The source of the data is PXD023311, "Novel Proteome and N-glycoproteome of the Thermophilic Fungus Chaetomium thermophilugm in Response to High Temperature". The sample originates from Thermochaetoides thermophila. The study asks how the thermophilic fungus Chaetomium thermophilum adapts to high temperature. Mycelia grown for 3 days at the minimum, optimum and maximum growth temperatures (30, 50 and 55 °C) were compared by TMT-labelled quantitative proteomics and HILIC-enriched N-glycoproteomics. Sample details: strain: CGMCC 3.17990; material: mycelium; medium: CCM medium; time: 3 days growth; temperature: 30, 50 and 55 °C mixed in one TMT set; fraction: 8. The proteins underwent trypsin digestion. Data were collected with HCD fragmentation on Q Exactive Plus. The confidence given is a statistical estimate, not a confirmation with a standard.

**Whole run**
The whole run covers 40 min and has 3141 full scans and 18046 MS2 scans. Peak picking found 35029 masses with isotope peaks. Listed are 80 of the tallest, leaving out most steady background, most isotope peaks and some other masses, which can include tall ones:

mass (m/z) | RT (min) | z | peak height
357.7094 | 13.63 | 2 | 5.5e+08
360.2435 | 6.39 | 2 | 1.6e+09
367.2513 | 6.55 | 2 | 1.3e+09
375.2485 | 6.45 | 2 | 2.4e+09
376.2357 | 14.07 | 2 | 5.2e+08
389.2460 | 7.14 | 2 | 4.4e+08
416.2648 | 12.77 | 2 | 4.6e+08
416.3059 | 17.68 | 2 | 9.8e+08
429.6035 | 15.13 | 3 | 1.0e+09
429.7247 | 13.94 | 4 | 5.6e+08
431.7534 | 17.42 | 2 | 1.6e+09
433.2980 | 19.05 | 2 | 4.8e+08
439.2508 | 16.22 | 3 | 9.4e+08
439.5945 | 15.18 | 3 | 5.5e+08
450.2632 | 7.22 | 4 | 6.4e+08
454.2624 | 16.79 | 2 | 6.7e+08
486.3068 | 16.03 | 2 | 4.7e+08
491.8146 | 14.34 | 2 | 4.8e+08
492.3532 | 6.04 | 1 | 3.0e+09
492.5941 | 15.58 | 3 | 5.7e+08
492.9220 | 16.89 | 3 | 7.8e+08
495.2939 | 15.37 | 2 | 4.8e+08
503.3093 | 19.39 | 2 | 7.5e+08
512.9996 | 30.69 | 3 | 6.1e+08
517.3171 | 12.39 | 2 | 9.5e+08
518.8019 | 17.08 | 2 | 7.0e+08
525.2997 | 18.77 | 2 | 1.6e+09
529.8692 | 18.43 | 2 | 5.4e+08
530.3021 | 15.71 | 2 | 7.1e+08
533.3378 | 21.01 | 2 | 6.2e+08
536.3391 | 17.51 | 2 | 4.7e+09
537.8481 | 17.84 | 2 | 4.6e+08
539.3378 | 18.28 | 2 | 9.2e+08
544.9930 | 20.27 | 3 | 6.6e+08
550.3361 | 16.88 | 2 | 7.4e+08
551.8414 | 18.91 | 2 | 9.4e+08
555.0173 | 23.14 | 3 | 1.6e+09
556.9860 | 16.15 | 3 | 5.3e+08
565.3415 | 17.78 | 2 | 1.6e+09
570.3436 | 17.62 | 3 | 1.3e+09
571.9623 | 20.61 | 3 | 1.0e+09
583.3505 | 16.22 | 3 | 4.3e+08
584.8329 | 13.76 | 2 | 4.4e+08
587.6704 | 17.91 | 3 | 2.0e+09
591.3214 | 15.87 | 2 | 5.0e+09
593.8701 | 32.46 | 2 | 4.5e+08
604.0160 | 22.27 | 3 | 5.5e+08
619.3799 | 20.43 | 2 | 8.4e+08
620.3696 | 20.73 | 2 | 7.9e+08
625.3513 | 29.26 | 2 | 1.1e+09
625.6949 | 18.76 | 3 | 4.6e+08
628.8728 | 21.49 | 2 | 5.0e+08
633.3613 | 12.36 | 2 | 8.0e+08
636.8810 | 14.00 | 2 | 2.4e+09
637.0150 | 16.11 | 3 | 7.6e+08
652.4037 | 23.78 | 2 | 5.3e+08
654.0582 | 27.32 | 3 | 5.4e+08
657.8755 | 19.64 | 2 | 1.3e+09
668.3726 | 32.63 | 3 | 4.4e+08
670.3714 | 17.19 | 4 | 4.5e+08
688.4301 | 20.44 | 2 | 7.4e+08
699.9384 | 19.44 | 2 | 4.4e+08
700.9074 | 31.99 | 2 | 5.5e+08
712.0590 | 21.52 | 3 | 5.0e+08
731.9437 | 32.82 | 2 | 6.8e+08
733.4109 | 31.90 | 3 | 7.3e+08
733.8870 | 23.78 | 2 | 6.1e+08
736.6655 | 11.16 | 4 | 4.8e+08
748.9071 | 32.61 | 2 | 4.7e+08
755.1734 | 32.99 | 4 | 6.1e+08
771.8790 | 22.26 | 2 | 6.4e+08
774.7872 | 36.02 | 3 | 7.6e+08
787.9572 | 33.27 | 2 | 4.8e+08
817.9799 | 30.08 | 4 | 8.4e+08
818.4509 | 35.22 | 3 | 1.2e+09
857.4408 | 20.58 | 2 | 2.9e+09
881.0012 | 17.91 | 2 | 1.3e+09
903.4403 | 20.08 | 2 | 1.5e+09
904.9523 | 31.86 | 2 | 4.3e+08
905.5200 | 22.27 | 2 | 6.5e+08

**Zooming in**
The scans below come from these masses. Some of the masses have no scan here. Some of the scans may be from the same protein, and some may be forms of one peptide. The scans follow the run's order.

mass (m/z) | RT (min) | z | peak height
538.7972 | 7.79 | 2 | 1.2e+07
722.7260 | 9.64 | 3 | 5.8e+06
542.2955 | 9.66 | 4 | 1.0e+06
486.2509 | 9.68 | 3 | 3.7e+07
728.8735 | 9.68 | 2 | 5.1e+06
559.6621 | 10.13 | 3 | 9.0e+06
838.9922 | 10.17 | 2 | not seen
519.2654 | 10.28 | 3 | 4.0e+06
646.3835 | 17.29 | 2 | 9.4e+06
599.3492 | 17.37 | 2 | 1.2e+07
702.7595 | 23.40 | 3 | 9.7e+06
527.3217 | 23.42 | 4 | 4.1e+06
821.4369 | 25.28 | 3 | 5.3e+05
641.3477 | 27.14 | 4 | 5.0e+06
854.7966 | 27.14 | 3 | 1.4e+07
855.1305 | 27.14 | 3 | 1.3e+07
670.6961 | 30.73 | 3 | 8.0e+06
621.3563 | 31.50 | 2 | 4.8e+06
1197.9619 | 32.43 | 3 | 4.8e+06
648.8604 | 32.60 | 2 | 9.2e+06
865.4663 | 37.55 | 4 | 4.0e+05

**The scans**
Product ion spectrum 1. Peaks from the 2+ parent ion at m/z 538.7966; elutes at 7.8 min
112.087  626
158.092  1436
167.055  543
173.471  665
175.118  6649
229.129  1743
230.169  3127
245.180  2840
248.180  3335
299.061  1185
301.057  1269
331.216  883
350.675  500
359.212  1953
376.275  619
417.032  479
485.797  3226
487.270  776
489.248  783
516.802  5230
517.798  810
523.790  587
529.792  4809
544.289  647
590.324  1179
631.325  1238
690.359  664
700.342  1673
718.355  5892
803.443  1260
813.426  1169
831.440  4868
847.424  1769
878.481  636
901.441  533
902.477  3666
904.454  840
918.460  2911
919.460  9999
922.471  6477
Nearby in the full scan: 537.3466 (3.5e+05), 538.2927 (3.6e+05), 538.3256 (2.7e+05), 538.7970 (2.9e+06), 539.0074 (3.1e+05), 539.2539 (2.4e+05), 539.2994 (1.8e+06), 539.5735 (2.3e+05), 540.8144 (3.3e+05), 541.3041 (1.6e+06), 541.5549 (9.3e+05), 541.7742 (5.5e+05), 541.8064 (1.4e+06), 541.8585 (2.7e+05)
Candidate sequences:
* [TMT6plex]-EQGSSLAR: 0.99
Fragment annotation: y1 175.118 | y6 590.324 | b1 359.212 | b2 487.270 | b3 544.289 | b4 631.325 | b5 718.355 | b6 831.440 | b7 902.477 | y1-NH3 158.092 | y2-NH3 229.129 | b5-H2O 700.342 | b6-H2O 813.426 | a1 331.216 | a5 690.359 | a6 803.443 | p-H2O++ 529.792 | Imm-R-NH3 112.087 | cleaved tag 230.169

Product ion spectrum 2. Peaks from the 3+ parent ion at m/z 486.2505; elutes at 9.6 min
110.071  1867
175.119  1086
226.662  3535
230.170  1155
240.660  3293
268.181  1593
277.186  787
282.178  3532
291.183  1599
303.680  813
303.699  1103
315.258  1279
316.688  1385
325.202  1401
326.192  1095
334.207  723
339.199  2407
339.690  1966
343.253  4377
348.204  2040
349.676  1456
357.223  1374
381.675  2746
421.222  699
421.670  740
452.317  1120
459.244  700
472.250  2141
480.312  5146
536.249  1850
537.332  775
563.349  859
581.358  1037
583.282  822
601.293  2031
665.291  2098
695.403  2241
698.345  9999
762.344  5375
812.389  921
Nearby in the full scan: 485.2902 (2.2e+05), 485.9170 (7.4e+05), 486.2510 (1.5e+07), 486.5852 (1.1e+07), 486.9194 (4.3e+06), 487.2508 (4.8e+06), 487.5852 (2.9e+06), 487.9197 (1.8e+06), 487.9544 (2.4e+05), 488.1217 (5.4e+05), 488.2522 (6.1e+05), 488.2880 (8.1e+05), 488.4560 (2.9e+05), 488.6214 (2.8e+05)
Candidate sequences:
* [TMT6plex]-LHTNPEDM[Oxidation]VR: 0.99
Fragment annotation: y1 175.119 | y3 421.222 | y4 536.249 | y5 665.291 | y6 762.344 | y6++ 381.675 | b1 343.253 | b2 480.312 | b2++ 240.660 | b3 581.358 | b3++ 291.183 | b4 695.403 | b4++ 348.204 | y3-CH4SO 357.223 | y4-CH4SO 472.250 | y5-CH4SO 601.293 | y6-CH4SO 698.345 | y6-CH4SO++ 349.676 | y7-CH4SO 812.389 | b3-H2O 563.349 | b3-H2O++ 282.178 | b4-H2O++ 339.199 | b4-NH3++ 339.690 | b8-H2O++ 583.282 | a1 315.258 | a2 452.317 | Imm-H 110.071 | cleaved tag 230.170

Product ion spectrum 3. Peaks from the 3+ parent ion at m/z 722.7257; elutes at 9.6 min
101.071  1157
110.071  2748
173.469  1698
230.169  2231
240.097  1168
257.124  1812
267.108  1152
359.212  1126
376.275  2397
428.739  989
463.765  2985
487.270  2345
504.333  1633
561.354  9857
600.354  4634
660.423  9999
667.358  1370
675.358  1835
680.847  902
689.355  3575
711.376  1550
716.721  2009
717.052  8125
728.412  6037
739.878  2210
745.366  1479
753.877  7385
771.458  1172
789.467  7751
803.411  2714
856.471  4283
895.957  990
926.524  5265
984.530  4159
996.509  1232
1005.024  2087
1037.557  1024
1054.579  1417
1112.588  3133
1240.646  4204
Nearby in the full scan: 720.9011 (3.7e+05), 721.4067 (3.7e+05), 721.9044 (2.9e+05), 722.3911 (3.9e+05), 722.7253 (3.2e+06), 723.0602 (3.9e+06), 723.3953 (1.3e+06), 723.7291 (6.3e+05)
Candidate sequences:
* [TMT6plex]-EQIQQQQQHEVGQK[TMT6plex]: 0.99
Fragment annotation: y1 376.275 | y2 504.333 | y3 561.354 | y4 660.423 | y5 789.467 | y6 926.524 | y6++ 463.765 | y7 1054.579 | b1 359.212 | b2 487.270 | b3 600.354 | b4 728.412 | b5 856.471 | b6 984.530 | b7 1112.588 | b8 1240.646 | b9++ 689.355 | b10++ 753.877 | b11++ 803.411 | b13++ 895.957 | y5-H2O 771.458 | y7-NH3 1037.557 | b9-NH3++ 680.847 | b10-NH3++ 745.366 | p-H2O+++ 716.721 | p-NH3+++ 717.052 | int. QQ 257.124 | int. HE 267.108 | Imm-Q 101.071 | Imm-H 110.071 | cleaved tag 230.169

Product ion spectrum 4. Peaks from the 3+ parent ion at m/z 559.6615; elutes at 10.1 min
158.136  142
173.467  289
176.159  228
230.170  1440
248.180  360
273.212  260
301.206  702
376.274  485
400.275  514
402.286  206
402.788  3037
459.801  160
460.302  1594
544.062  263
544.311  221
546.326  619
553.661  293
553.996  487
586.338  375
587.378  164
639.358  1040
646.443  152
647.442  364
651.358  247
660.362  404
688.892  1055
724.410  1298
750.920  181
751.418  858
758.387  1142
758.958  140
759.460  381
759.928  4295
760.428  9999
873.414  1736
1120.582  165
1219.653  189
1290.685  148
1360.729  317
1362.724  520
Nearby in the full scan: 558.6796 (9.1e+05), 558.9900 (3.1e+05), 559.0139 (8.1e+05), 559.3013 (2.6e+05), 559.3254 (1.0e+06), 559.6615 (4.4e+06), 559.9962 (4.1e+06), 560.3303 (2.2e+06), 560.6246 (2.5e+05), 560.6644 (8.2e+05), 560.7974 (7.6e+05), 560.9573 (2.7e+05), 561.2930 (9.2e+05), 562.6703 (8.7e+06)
Candidate sequences:
* [TMT6plex]-AVGEGDDAK[TMT6plex]K[TMT6plex]: 0.99
Fragment annotation: y1 376.274 | y3++ 402.788 | y4++ 460.302 | y6++ 546.326 | y8++ 639.358 | y9++ 688.892 | b1 301.206 | b2 400.275 | b4 586.338 | b6 758.387 | b7 873.414 | b9++ 651.358 | a1 273.212 | p-H2O+++ 553.661 | cleaved tag 230.170 | p-H2O+++ isotope 553.996

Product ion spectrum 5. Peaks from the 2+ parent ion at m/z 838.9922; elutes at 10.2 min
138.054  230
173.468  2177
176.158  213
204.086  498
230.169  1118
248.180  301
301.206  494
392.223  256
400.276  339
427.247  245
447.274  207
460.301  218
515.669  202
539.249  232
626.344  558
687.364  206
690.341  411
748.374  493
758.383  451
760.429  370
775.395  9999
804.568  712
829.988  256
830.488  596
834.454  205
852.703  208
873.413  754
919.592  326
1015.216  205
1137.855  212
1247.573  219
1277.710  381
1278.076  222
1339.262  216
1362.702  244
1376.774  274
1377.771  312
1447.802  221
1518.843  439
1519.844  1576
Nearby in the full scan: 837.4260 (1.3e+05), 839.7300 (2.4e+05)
The same neutral mass as scan 4, in a different charge state and at about the same time. Recurring here: scan 4's b1, b2, b6 and b7.
Candidate sequences:
* [TMT6plex]-AVGEGDDAK[TMT6plex]K[TMT6plex]: 0.90
Fragment annotation: y3 804.568 | y4 919.592 | y8 1277.710 | y9 1376.774 | b1 301.206 | b2 400.276 | b6 758.383 | b7 873.413 | p-H2O++ 829.988 | p-NH3++ 830.488 | cleaved tag 230.169 | y9 isotope 1377.771

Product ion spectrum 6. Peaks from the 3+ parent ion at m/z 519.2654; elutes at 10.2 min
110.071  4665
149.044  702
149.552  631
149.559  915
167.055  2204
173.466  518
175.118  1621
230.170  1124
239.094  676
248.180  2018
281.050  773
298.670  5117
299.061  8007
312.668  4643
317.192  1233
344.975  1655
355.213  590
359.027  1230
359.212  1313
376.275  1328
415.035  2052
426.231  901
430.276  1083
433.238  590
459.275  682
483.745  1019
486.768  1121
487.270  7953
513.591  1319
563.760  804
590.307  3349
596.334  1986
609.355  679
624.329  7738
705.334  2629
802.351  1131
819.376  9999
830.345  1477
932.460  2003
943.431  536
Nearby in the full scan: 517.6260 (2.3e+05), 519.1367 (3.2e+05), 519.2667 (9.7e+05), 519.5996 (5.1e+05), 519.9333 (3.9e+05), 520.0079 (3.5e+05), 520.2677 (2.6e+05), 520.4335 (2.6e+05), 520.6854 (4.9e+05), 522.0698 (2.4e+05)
Candidate sequences:
* [TMT6plex]-EQHINDC[Carbamidomethyl]IAAR: 0.99
Fragment annotation: y1 175.118 | y3 317.192 | y4 430.276 | y5 590.307 | y6 705.334 | y7 819.376 | y8 932.460 | b1 359.212 | b2 487.270 | b3 624.329 | b3++ 312.668 | b5++ 426.231 | b6++ 483.745 | b7++ 563.760 | y7-NH3 802.351 | a2 459.275 | a3 596.334 | p-NH3+++ 513.591 | Imm-H 110.071 | cleaved tag 230.170

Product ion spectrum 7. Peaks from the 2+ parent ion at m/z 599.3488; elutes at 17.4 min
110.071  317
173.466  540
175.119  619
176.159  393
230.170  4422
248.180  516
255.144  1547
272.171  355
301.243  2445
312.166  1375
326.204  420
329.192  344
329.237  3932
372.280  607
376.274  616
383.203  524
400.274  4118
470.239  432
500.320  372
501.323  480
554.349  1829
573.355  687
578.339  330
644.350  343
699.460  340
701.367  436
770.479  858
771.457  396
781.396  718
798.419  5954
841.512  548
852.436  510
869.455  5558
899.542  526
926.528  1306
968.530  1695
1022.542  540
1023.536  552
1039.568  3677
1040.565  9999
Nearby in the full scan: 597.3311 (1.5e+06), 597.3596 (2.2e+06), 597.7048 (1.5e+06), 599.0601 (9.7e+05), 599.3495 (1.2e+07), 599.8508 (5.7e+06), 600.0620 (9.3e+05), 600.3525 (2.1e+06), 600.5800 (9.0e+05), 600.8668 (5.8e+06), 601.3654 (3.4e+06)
Candidate sequences:
* [TMT6plex]-VAPGPFAGPR: 0.99
Fragment annotation: y1 175.119 | y2 272.171 | y3 329.192 | y6 644.350 | y7 701.367 | y8 798.419 | y9 869.455 | b1 329.237 | b2 400.274 | b4 554.349 | b8 926.528 | y2-NH3 255.144 | y3-NH3 312.166 | y4-NH3 383.203 | y8-NH3 781.396 | y9-NH3 852.436 | a1 301.243 | a2 372.280 | int. PGPFA 470.239 | cleaved tag 230.170

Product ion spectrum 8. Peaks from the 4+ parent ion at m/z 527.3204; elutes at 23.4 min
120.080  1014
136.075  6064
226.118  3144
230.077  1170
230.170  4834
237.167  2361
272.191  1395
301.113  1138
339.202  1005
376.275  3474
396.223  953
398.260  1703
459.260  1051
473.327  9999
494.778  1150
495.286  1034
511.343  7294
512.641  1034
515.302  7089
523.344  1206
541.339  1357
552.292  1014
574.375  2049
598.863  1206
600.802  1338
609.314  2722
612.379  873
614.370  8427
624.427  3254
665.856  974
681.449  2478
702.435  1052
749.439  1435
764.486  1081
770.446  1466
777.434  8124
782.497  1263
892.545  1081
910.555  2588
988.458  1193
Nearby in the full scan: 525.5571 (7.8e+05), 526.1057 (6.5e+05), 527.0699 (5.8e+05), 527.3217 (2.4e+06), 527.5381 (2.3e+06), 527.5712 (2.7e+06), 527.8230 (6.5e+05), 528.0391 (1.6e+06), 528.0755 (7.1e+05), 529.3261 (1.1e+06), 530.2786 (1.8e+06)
Candidate sequences:
* [TMT6plex]-PAIIGTQPQLGVQTPK[TMT6plex]: 0.99
Fragment annotation: y1 376.275 | y2 473.327 | y2++ 237.167 | y3 574.375 | y4 702.435 | y9++ 598.863 | b2 398.260 | b3 511.343 | b4 624.427 | b5 681.449 | b6 782.497 | b7 910.555 | b6-H2O 764.486 | b7-H2O 892.545 | int. QP 226.118 | int. PQL 339.202 | int. PQLG 396.223 | cleaved tag 230.170

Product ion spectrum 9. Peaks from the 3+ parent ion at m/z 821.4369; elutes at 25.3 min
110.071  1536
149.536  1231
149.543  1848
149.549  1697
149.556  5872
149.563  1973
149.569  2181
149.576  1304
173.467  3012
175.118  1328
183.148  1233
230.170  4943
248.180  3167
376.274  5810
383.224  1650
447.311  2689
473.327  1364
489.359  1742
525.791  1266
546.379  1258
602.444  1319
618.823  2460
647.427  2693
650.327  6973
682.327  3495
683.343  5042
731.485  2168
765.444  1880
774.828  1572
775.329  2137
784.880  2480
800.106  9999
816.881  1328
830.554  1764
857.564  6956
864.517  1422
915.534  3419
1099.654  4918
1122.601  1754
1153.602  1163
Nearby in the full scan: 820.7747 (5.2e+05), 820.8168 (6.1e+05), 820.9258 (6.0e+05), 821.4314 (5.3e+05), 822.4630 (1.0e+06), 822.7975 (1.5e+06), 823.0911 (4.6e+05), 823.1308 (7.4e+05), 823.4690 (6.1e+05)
Candidate sequences:
* [TMT6plex]-M[Oxidation]DRPLFENDPGDVEILK[TMT6plex]: 0.90
Fragment annotation: y1 376.274 | y2 489.359 | y3 602.444 | y4 731.485 | y5 830.554 | y8 1099.654 | b9++ 682.327 | b12++ 816.881 | p-CH4SO+++ 800.106 | cleaved tag 230.170

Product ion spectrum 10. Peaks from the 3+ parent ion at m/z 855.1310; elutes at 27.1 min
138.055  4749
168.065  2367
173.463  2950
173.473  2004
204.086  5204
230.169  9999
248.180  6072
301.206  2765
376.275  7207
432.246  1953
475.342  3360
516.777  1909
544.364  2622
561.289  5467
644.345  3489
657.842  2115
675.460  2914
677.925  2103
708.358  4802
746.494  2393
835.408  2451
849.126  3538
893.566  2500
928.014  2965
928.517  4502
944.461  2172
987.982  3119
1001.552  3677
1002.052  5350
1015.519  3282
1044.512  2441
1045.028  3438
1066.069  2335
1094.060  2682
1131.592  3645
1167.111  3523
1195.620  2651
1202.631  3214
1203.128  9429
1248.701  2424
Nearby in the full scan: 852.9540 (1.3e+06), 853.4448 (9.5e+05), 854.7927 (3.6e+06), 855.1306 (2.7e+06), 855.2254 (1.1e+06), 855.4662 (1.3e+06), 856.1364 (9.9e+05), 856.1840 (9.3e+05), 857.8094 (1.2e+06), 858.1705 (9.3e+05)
Candidate sequences:
* [TMT6plex]-AMEFPARPGQPEEFASLVK[TMT6plex] via the M+1 peak: 0.99
Fragment annotation: y1 376.275 | y2 475.342 | y4 675.460 | y5 746.494 | y6 893.566 | y9 1248.701 | y15++ 928.014 | y16++ 1001.552 | y17++ 1066.069 | y18++ 1131.592 | b1 301.206 | b2 432.246 | b3 561.289 | b4 708.358 | b7++ 516.777 | b10++ 657.842 | b13++ 835.408 | b15++ 944.461 | b16++ 987.982 | b17++ 1044.512 | b18++ 1094.060 | b7-NH3 1015.519 | p-NH3+++ 849.126 | cleaved tag 230.169 | y15++ isotope 928.517 | y16++ isotope 1002.052

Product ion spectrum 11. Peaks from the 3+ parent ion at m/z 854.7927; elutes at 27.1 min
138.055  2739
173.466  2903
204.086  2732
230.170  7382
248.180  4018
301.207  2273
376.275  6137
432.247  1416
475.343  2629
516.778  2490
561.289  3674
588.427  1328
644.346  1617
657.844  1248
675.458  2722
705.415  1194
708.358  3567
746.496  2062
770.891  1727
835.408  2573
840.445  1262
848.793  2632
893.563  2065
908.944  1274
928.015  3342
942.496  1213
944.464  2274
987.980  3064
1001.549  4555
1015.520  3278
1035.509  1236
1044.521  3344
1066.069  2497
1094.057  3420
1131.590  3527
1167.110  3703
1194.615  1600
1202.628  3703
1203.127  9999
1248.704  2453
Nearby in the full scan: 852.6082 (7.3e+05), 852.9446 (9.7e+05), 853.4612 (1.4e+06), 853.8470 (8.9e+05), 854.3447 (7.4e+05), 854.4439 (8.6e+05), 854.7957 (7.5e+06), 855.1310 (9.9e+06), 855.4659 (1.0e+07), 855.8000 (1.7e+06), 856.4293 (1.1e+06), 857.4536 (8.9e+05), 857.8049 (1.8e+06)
Candidate sequences:
* [TMT6plex]-AMEFPARPGQPEEFASLVK[TMT6plex]: 0.99
Fragment annotation: y1 376.275 | y2 475.343 | y3 588.427 | y4 675.458 | y5 746.496 | y6 893.563 | y9 1248.704 | y15++ 928.015 | y16++ 1001.549 | y17++ 1066.069 | y18++ 1131.590 | b1 301.207 | b2 432.247 | b3 561.289 | b4 708.358 | b7++ 516.778 | b10++ 657.844 | b12++ 770.891 | b13++ 835.408 | b14++ 908.944 | b15++ 944.464 | b16++ 987.980 | b17++ 1044.521 | b18++ 1094.057 | b7-NH3 1015.520 | b17-H2O++ 1035.509 | p-H2O+++ 848.793 | cleaved tag 230.170

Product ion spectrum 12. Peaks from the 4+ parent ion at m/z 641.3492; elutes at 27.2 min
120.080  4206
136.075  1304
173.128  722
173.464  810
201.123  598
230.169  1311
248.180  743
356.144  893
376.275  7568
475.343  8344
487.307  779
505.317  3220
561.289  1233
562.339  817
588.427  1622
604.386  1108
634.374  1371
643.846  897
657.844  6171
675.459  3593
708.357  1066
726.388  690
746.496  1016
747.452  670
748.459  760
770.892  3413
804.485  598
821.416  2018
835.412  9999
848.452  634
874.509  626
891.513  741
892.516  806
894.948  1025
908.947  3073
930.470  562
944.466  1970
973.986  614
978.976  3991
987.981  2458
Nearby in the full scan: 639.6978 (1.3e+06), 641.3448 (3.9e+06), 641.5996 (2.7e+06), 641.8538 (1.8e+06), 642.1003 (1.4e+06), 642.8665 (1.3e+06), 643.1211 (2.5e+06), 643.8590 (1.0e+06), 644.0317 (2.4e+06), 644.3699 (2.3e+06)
The same neutral mass as scan 11, in a different charge state and at about the same time. Shared peaks include scan 11's b14++, b15++, b16++, y1, y2, y3, y4 and y5.
Candidate sequences:
* [TMT6plex]-AMEFPARPGQPEEFASLVK[TMT6plex]: 0.99
Fragment annotation: y1 376.275 | y2 475.343 | y3 588.427 | y4 675.459 | y5 746.496 | b3 561.289 | b4 708.357 | b10++ 657.844 | b12++ 770.892 | b13++ 835.412 | b14++ 908.947 | b15++ 944.466 | b16++ 987.981 | b16-H2O++ 978.976 | int. SL-CO 173.128 | int. SL 201.123 | int. PEE 356.144 | Imm-F 120.080 | cleaved tag 230.169

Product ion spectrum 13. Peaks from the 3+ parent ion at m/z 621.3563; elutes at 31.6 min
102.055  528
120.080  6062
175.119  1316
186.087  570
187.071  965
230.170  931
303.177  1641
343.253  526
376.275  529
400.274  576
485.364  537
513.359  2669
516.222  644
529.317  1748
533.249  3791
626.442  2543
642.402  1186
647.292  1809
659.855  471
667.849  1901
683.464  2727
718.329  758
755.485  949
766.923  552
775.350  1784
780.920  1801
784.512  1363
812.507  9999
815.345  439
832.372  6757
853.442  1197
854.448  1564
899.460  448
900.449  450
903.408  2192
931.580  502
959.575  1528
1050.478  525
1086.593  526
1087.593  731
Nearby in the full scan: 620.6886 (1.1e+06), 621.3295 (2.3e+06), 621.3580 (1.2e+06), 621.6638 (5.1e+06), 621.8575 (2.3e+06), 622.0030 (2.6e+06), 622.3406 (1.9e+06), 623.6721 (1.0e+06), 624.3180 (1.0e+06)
Candidate sequences: unassigned

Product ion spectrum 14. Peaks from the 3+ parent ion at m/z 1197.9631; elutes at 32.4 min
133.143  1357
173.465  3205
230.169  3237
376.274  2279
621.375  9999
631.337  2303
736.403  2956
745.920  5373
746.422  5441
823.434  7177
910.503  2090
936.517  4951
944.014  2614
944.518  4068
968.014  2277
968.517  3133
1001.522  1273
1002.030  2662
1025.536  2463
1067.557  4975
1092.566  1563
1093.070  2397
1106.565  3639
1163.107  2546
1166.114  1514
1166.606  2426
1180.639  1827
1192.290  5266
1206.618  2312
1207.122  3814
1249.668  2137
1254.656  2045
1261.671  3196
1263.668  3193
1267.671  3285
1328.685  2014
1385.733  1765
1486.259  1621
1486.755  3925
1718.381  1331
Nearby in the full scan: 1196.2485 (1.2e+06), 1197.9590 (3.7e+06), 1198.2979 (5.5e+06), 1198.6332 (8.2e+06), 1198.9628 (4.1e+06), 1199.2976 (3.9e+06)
Candidate sequences: no peptide assigned

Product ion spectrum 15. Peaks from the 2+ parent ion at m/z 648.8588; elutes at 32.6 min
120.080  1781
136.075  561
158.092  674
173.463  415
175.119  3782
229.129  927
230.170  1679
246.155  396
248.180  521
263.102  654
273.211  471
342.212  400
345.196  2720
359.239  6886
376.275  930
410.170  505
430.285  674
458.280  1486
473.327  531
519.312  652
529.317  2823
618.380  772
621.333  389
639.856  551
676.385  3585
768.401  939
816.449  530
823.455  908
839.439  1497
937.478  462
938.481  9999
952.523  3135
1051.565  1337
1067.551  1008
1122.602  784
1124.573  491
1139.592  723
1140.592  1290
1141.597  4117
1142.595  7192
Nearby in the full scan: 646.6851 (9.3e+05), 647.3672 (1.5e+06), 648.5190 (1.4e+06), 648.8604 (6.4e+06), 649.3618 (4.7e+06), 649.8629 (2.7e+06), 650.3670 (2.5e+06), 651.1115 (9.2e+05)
Candidate sequences:
* [TMT6plex]-DLAFFDLAR: 0.99
Fragment annotation: y1 175.119 | y2 246.155 | y3 359.239 | y5 621.333 | y6 768.401 | y7 839.439 | y8 952.523 | b1 345.196 | b2 458.280 | b3 529.317 | b4 676.385 | b5 823.455 | b6 938.481 | b7 1051.565 | b8 1122.602 | y1-NH3 158.092 | y2-NH3 229.129 | y3-NH3 342.212 | a2 430.285 | p-H2O++ 639.856 | int. FD 263.102 | int. FFD 410.170 | Imm-F 120.080 | cleaved tag 230.170

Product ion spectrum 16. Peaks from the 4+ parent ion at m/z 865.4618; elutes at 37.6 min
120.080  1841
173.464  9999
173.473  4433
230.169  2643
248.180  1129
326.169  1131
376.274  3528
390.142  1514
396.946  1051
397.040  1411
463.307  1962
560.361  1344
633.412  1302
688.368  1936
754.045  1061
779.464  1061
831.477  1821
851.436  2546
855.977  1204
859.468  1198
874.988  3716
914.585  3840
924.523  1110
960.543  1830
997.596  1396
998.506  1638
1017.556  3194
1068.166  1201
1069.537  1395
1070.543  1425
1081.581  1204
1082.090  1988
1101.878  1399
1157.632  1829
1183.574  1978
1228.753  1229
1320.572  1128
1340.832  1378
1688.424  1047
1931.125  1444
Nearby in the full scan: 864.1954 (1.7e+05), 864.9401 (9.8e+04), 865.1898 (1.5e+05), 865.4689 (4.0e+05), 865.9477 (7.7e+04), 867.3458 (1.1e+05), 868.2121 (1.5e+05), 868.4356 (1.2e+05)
Candidate sequences:
* [TMT6plex]-DITEYFANLQDAVSSLSFLVRPSDSPK[TMT6plex] via the M+1 peak: 0.98
Fragment annotation: y1 376.274 | y3 560.361 | y6 859.468 | y13++ 831.477 | y14++ 874.988 | y15++ 924.523 | y17++ 1017.556 | y18++ 1081.581 | b4 688.368 | b5 851.436 | b6 998.506 | b7 1069.537 | b8 1183.574 | Imm-F 120.080 | cleaved tag 230.169 | b7 isotope 1070.543 | y18++ isotope 1082.090

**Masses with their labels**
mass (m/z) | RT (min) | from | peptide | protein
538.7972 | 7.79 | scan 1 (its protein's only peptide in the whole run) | [TMT6plex]-EQGSSLAR | Carbamoyl phosphate synthase arginine-specific small chain (G0S6C8) (rests on one peptide)
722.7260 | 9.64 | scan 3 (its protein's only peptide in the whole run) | [TMT6plex]-EQIQQQQQHEVGQK[TMT6plex] | ABC1 atypical kinase-like domain-containing protein (G0SGV4) (rests on one peptide)
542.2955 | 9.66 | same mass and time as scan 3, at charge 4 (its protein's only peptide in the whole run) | [TMT6plex]-EQIQQQQQHEVGQK[TMT6plex] | ABC1 atypical kinase-like domain-containing protein (G0SGV4) (rests on one peptide)
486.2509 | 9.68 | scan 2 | [TMT6plex]-LHTNPEDM[Oxidation]VR | Branched-chain-amino-acid aminotransferase (G0SE93)
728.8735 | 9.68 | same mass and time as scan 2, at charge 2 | [TMT6plex]-LHTNPEDM[Oxidation]VR | Branched-chain-amino-acid aminotransferase (G0SE93)
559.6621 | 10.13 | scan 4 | [TMT6plex]-AVGEGDDAK[TMT6plex]K[TMT6plex] | MYND-type domain-containing protein (G0SE98)
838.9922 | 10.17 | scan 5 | [TMT6plex]-AVGEGDDAK[TMT6plex]K[TMT6plex] | MYND-type domain-containing protein (G0SE98)
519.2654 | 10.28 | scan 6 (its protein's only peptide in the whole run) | [TMT6plex]-EQHINDC[Carbamidomethyl]IAAR | RING-type E3 ubiquitin transferase (G0SCN1) (rests on one peptide)
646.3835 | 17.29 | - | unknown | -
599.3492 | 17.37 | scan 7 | [TMT6plex]-VAPGPFAGPR | MYND-type domain-containing protein (G0SE98)
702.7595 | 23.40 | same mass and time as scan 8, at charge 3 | [TMT6plex]-PAIIGTQPQLGVQTPK[TMT6plex] | Branched-chain-amino-acid aminotransferase (G0SE93)
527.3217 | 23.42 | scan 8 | [TMT6plex]-PAIIGTQPQLGVQTPK[TMT6plex] | Branched-chain-amino-acid aminotransferase (G0SE93)
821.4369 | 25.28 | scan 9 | [TMT6plex]-M[Oxidation]DRPLFENDPGDVEILK[TMT6plex] | EFM7
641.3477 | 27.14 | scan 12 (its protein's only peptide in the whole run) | [TMT6plex]-AMEFPARPGQPEEFASLVK[TMT6plex] | Ketoreductase domain-containing protein (G0SHZ1) (rests on one peptide)
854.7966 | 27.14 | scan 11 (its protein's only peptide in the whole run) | [TMT6plex]-AMEFPARPGQPEEFASLVK[TMT6plex] | Ketoreductase domain-containing protein (G0SHZ1) (rests on one peptide)
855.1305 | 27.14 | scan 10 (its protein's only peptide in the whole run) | [TMT6plex]-AMEFPARPGQPEEFASLVK[TMT6plex] via the M+1 peak | Ketoreductase domain-containing protein (G0SHZ1) (rests on one peptide)
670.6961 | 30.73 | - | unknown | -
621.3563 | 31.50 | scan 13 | unknown | -
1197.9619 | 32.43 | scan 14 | unknown | -
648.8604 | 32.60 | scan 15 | [TMT6plex]-DLAFFDLAR | EFM7
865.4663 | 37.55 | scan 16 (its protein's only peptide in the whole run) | [TMT6plex]-DITEYFANLQDAVSSLSFLVRPSDSPK[TMT6plex] via the M+1 peak | CDP-diacylglycerol--glycerol-3-phosphate 3-phosphatidyltransferase (G0S776) (rests on one peptide)

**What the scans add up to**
- Scans 2 and 8: 2 peptides of Branched-chain-amino-acid aminotransferase (CTHT_0062930, G0SE93, Chaetomium thermophilum). These scans cover residues 187-202 and 225-234 of its 415 residues.
- Scans 4, 5 and 7: 2 peptides of MYND-type domain-containing protein (CTHT_0062990, G0SE98, Chaetomium thermophilum). These scans cover residues 95-104 and 177-186 of its 310 residues.
- Scans 9 and 15: 2 peptides of Protein N-terminal and lysine N-methyltransferase EFM7 (EFM7, G0SAL1, Chaetomium thermophilum). These scans cover residues 223-231 and 245-261 of its 288 residues.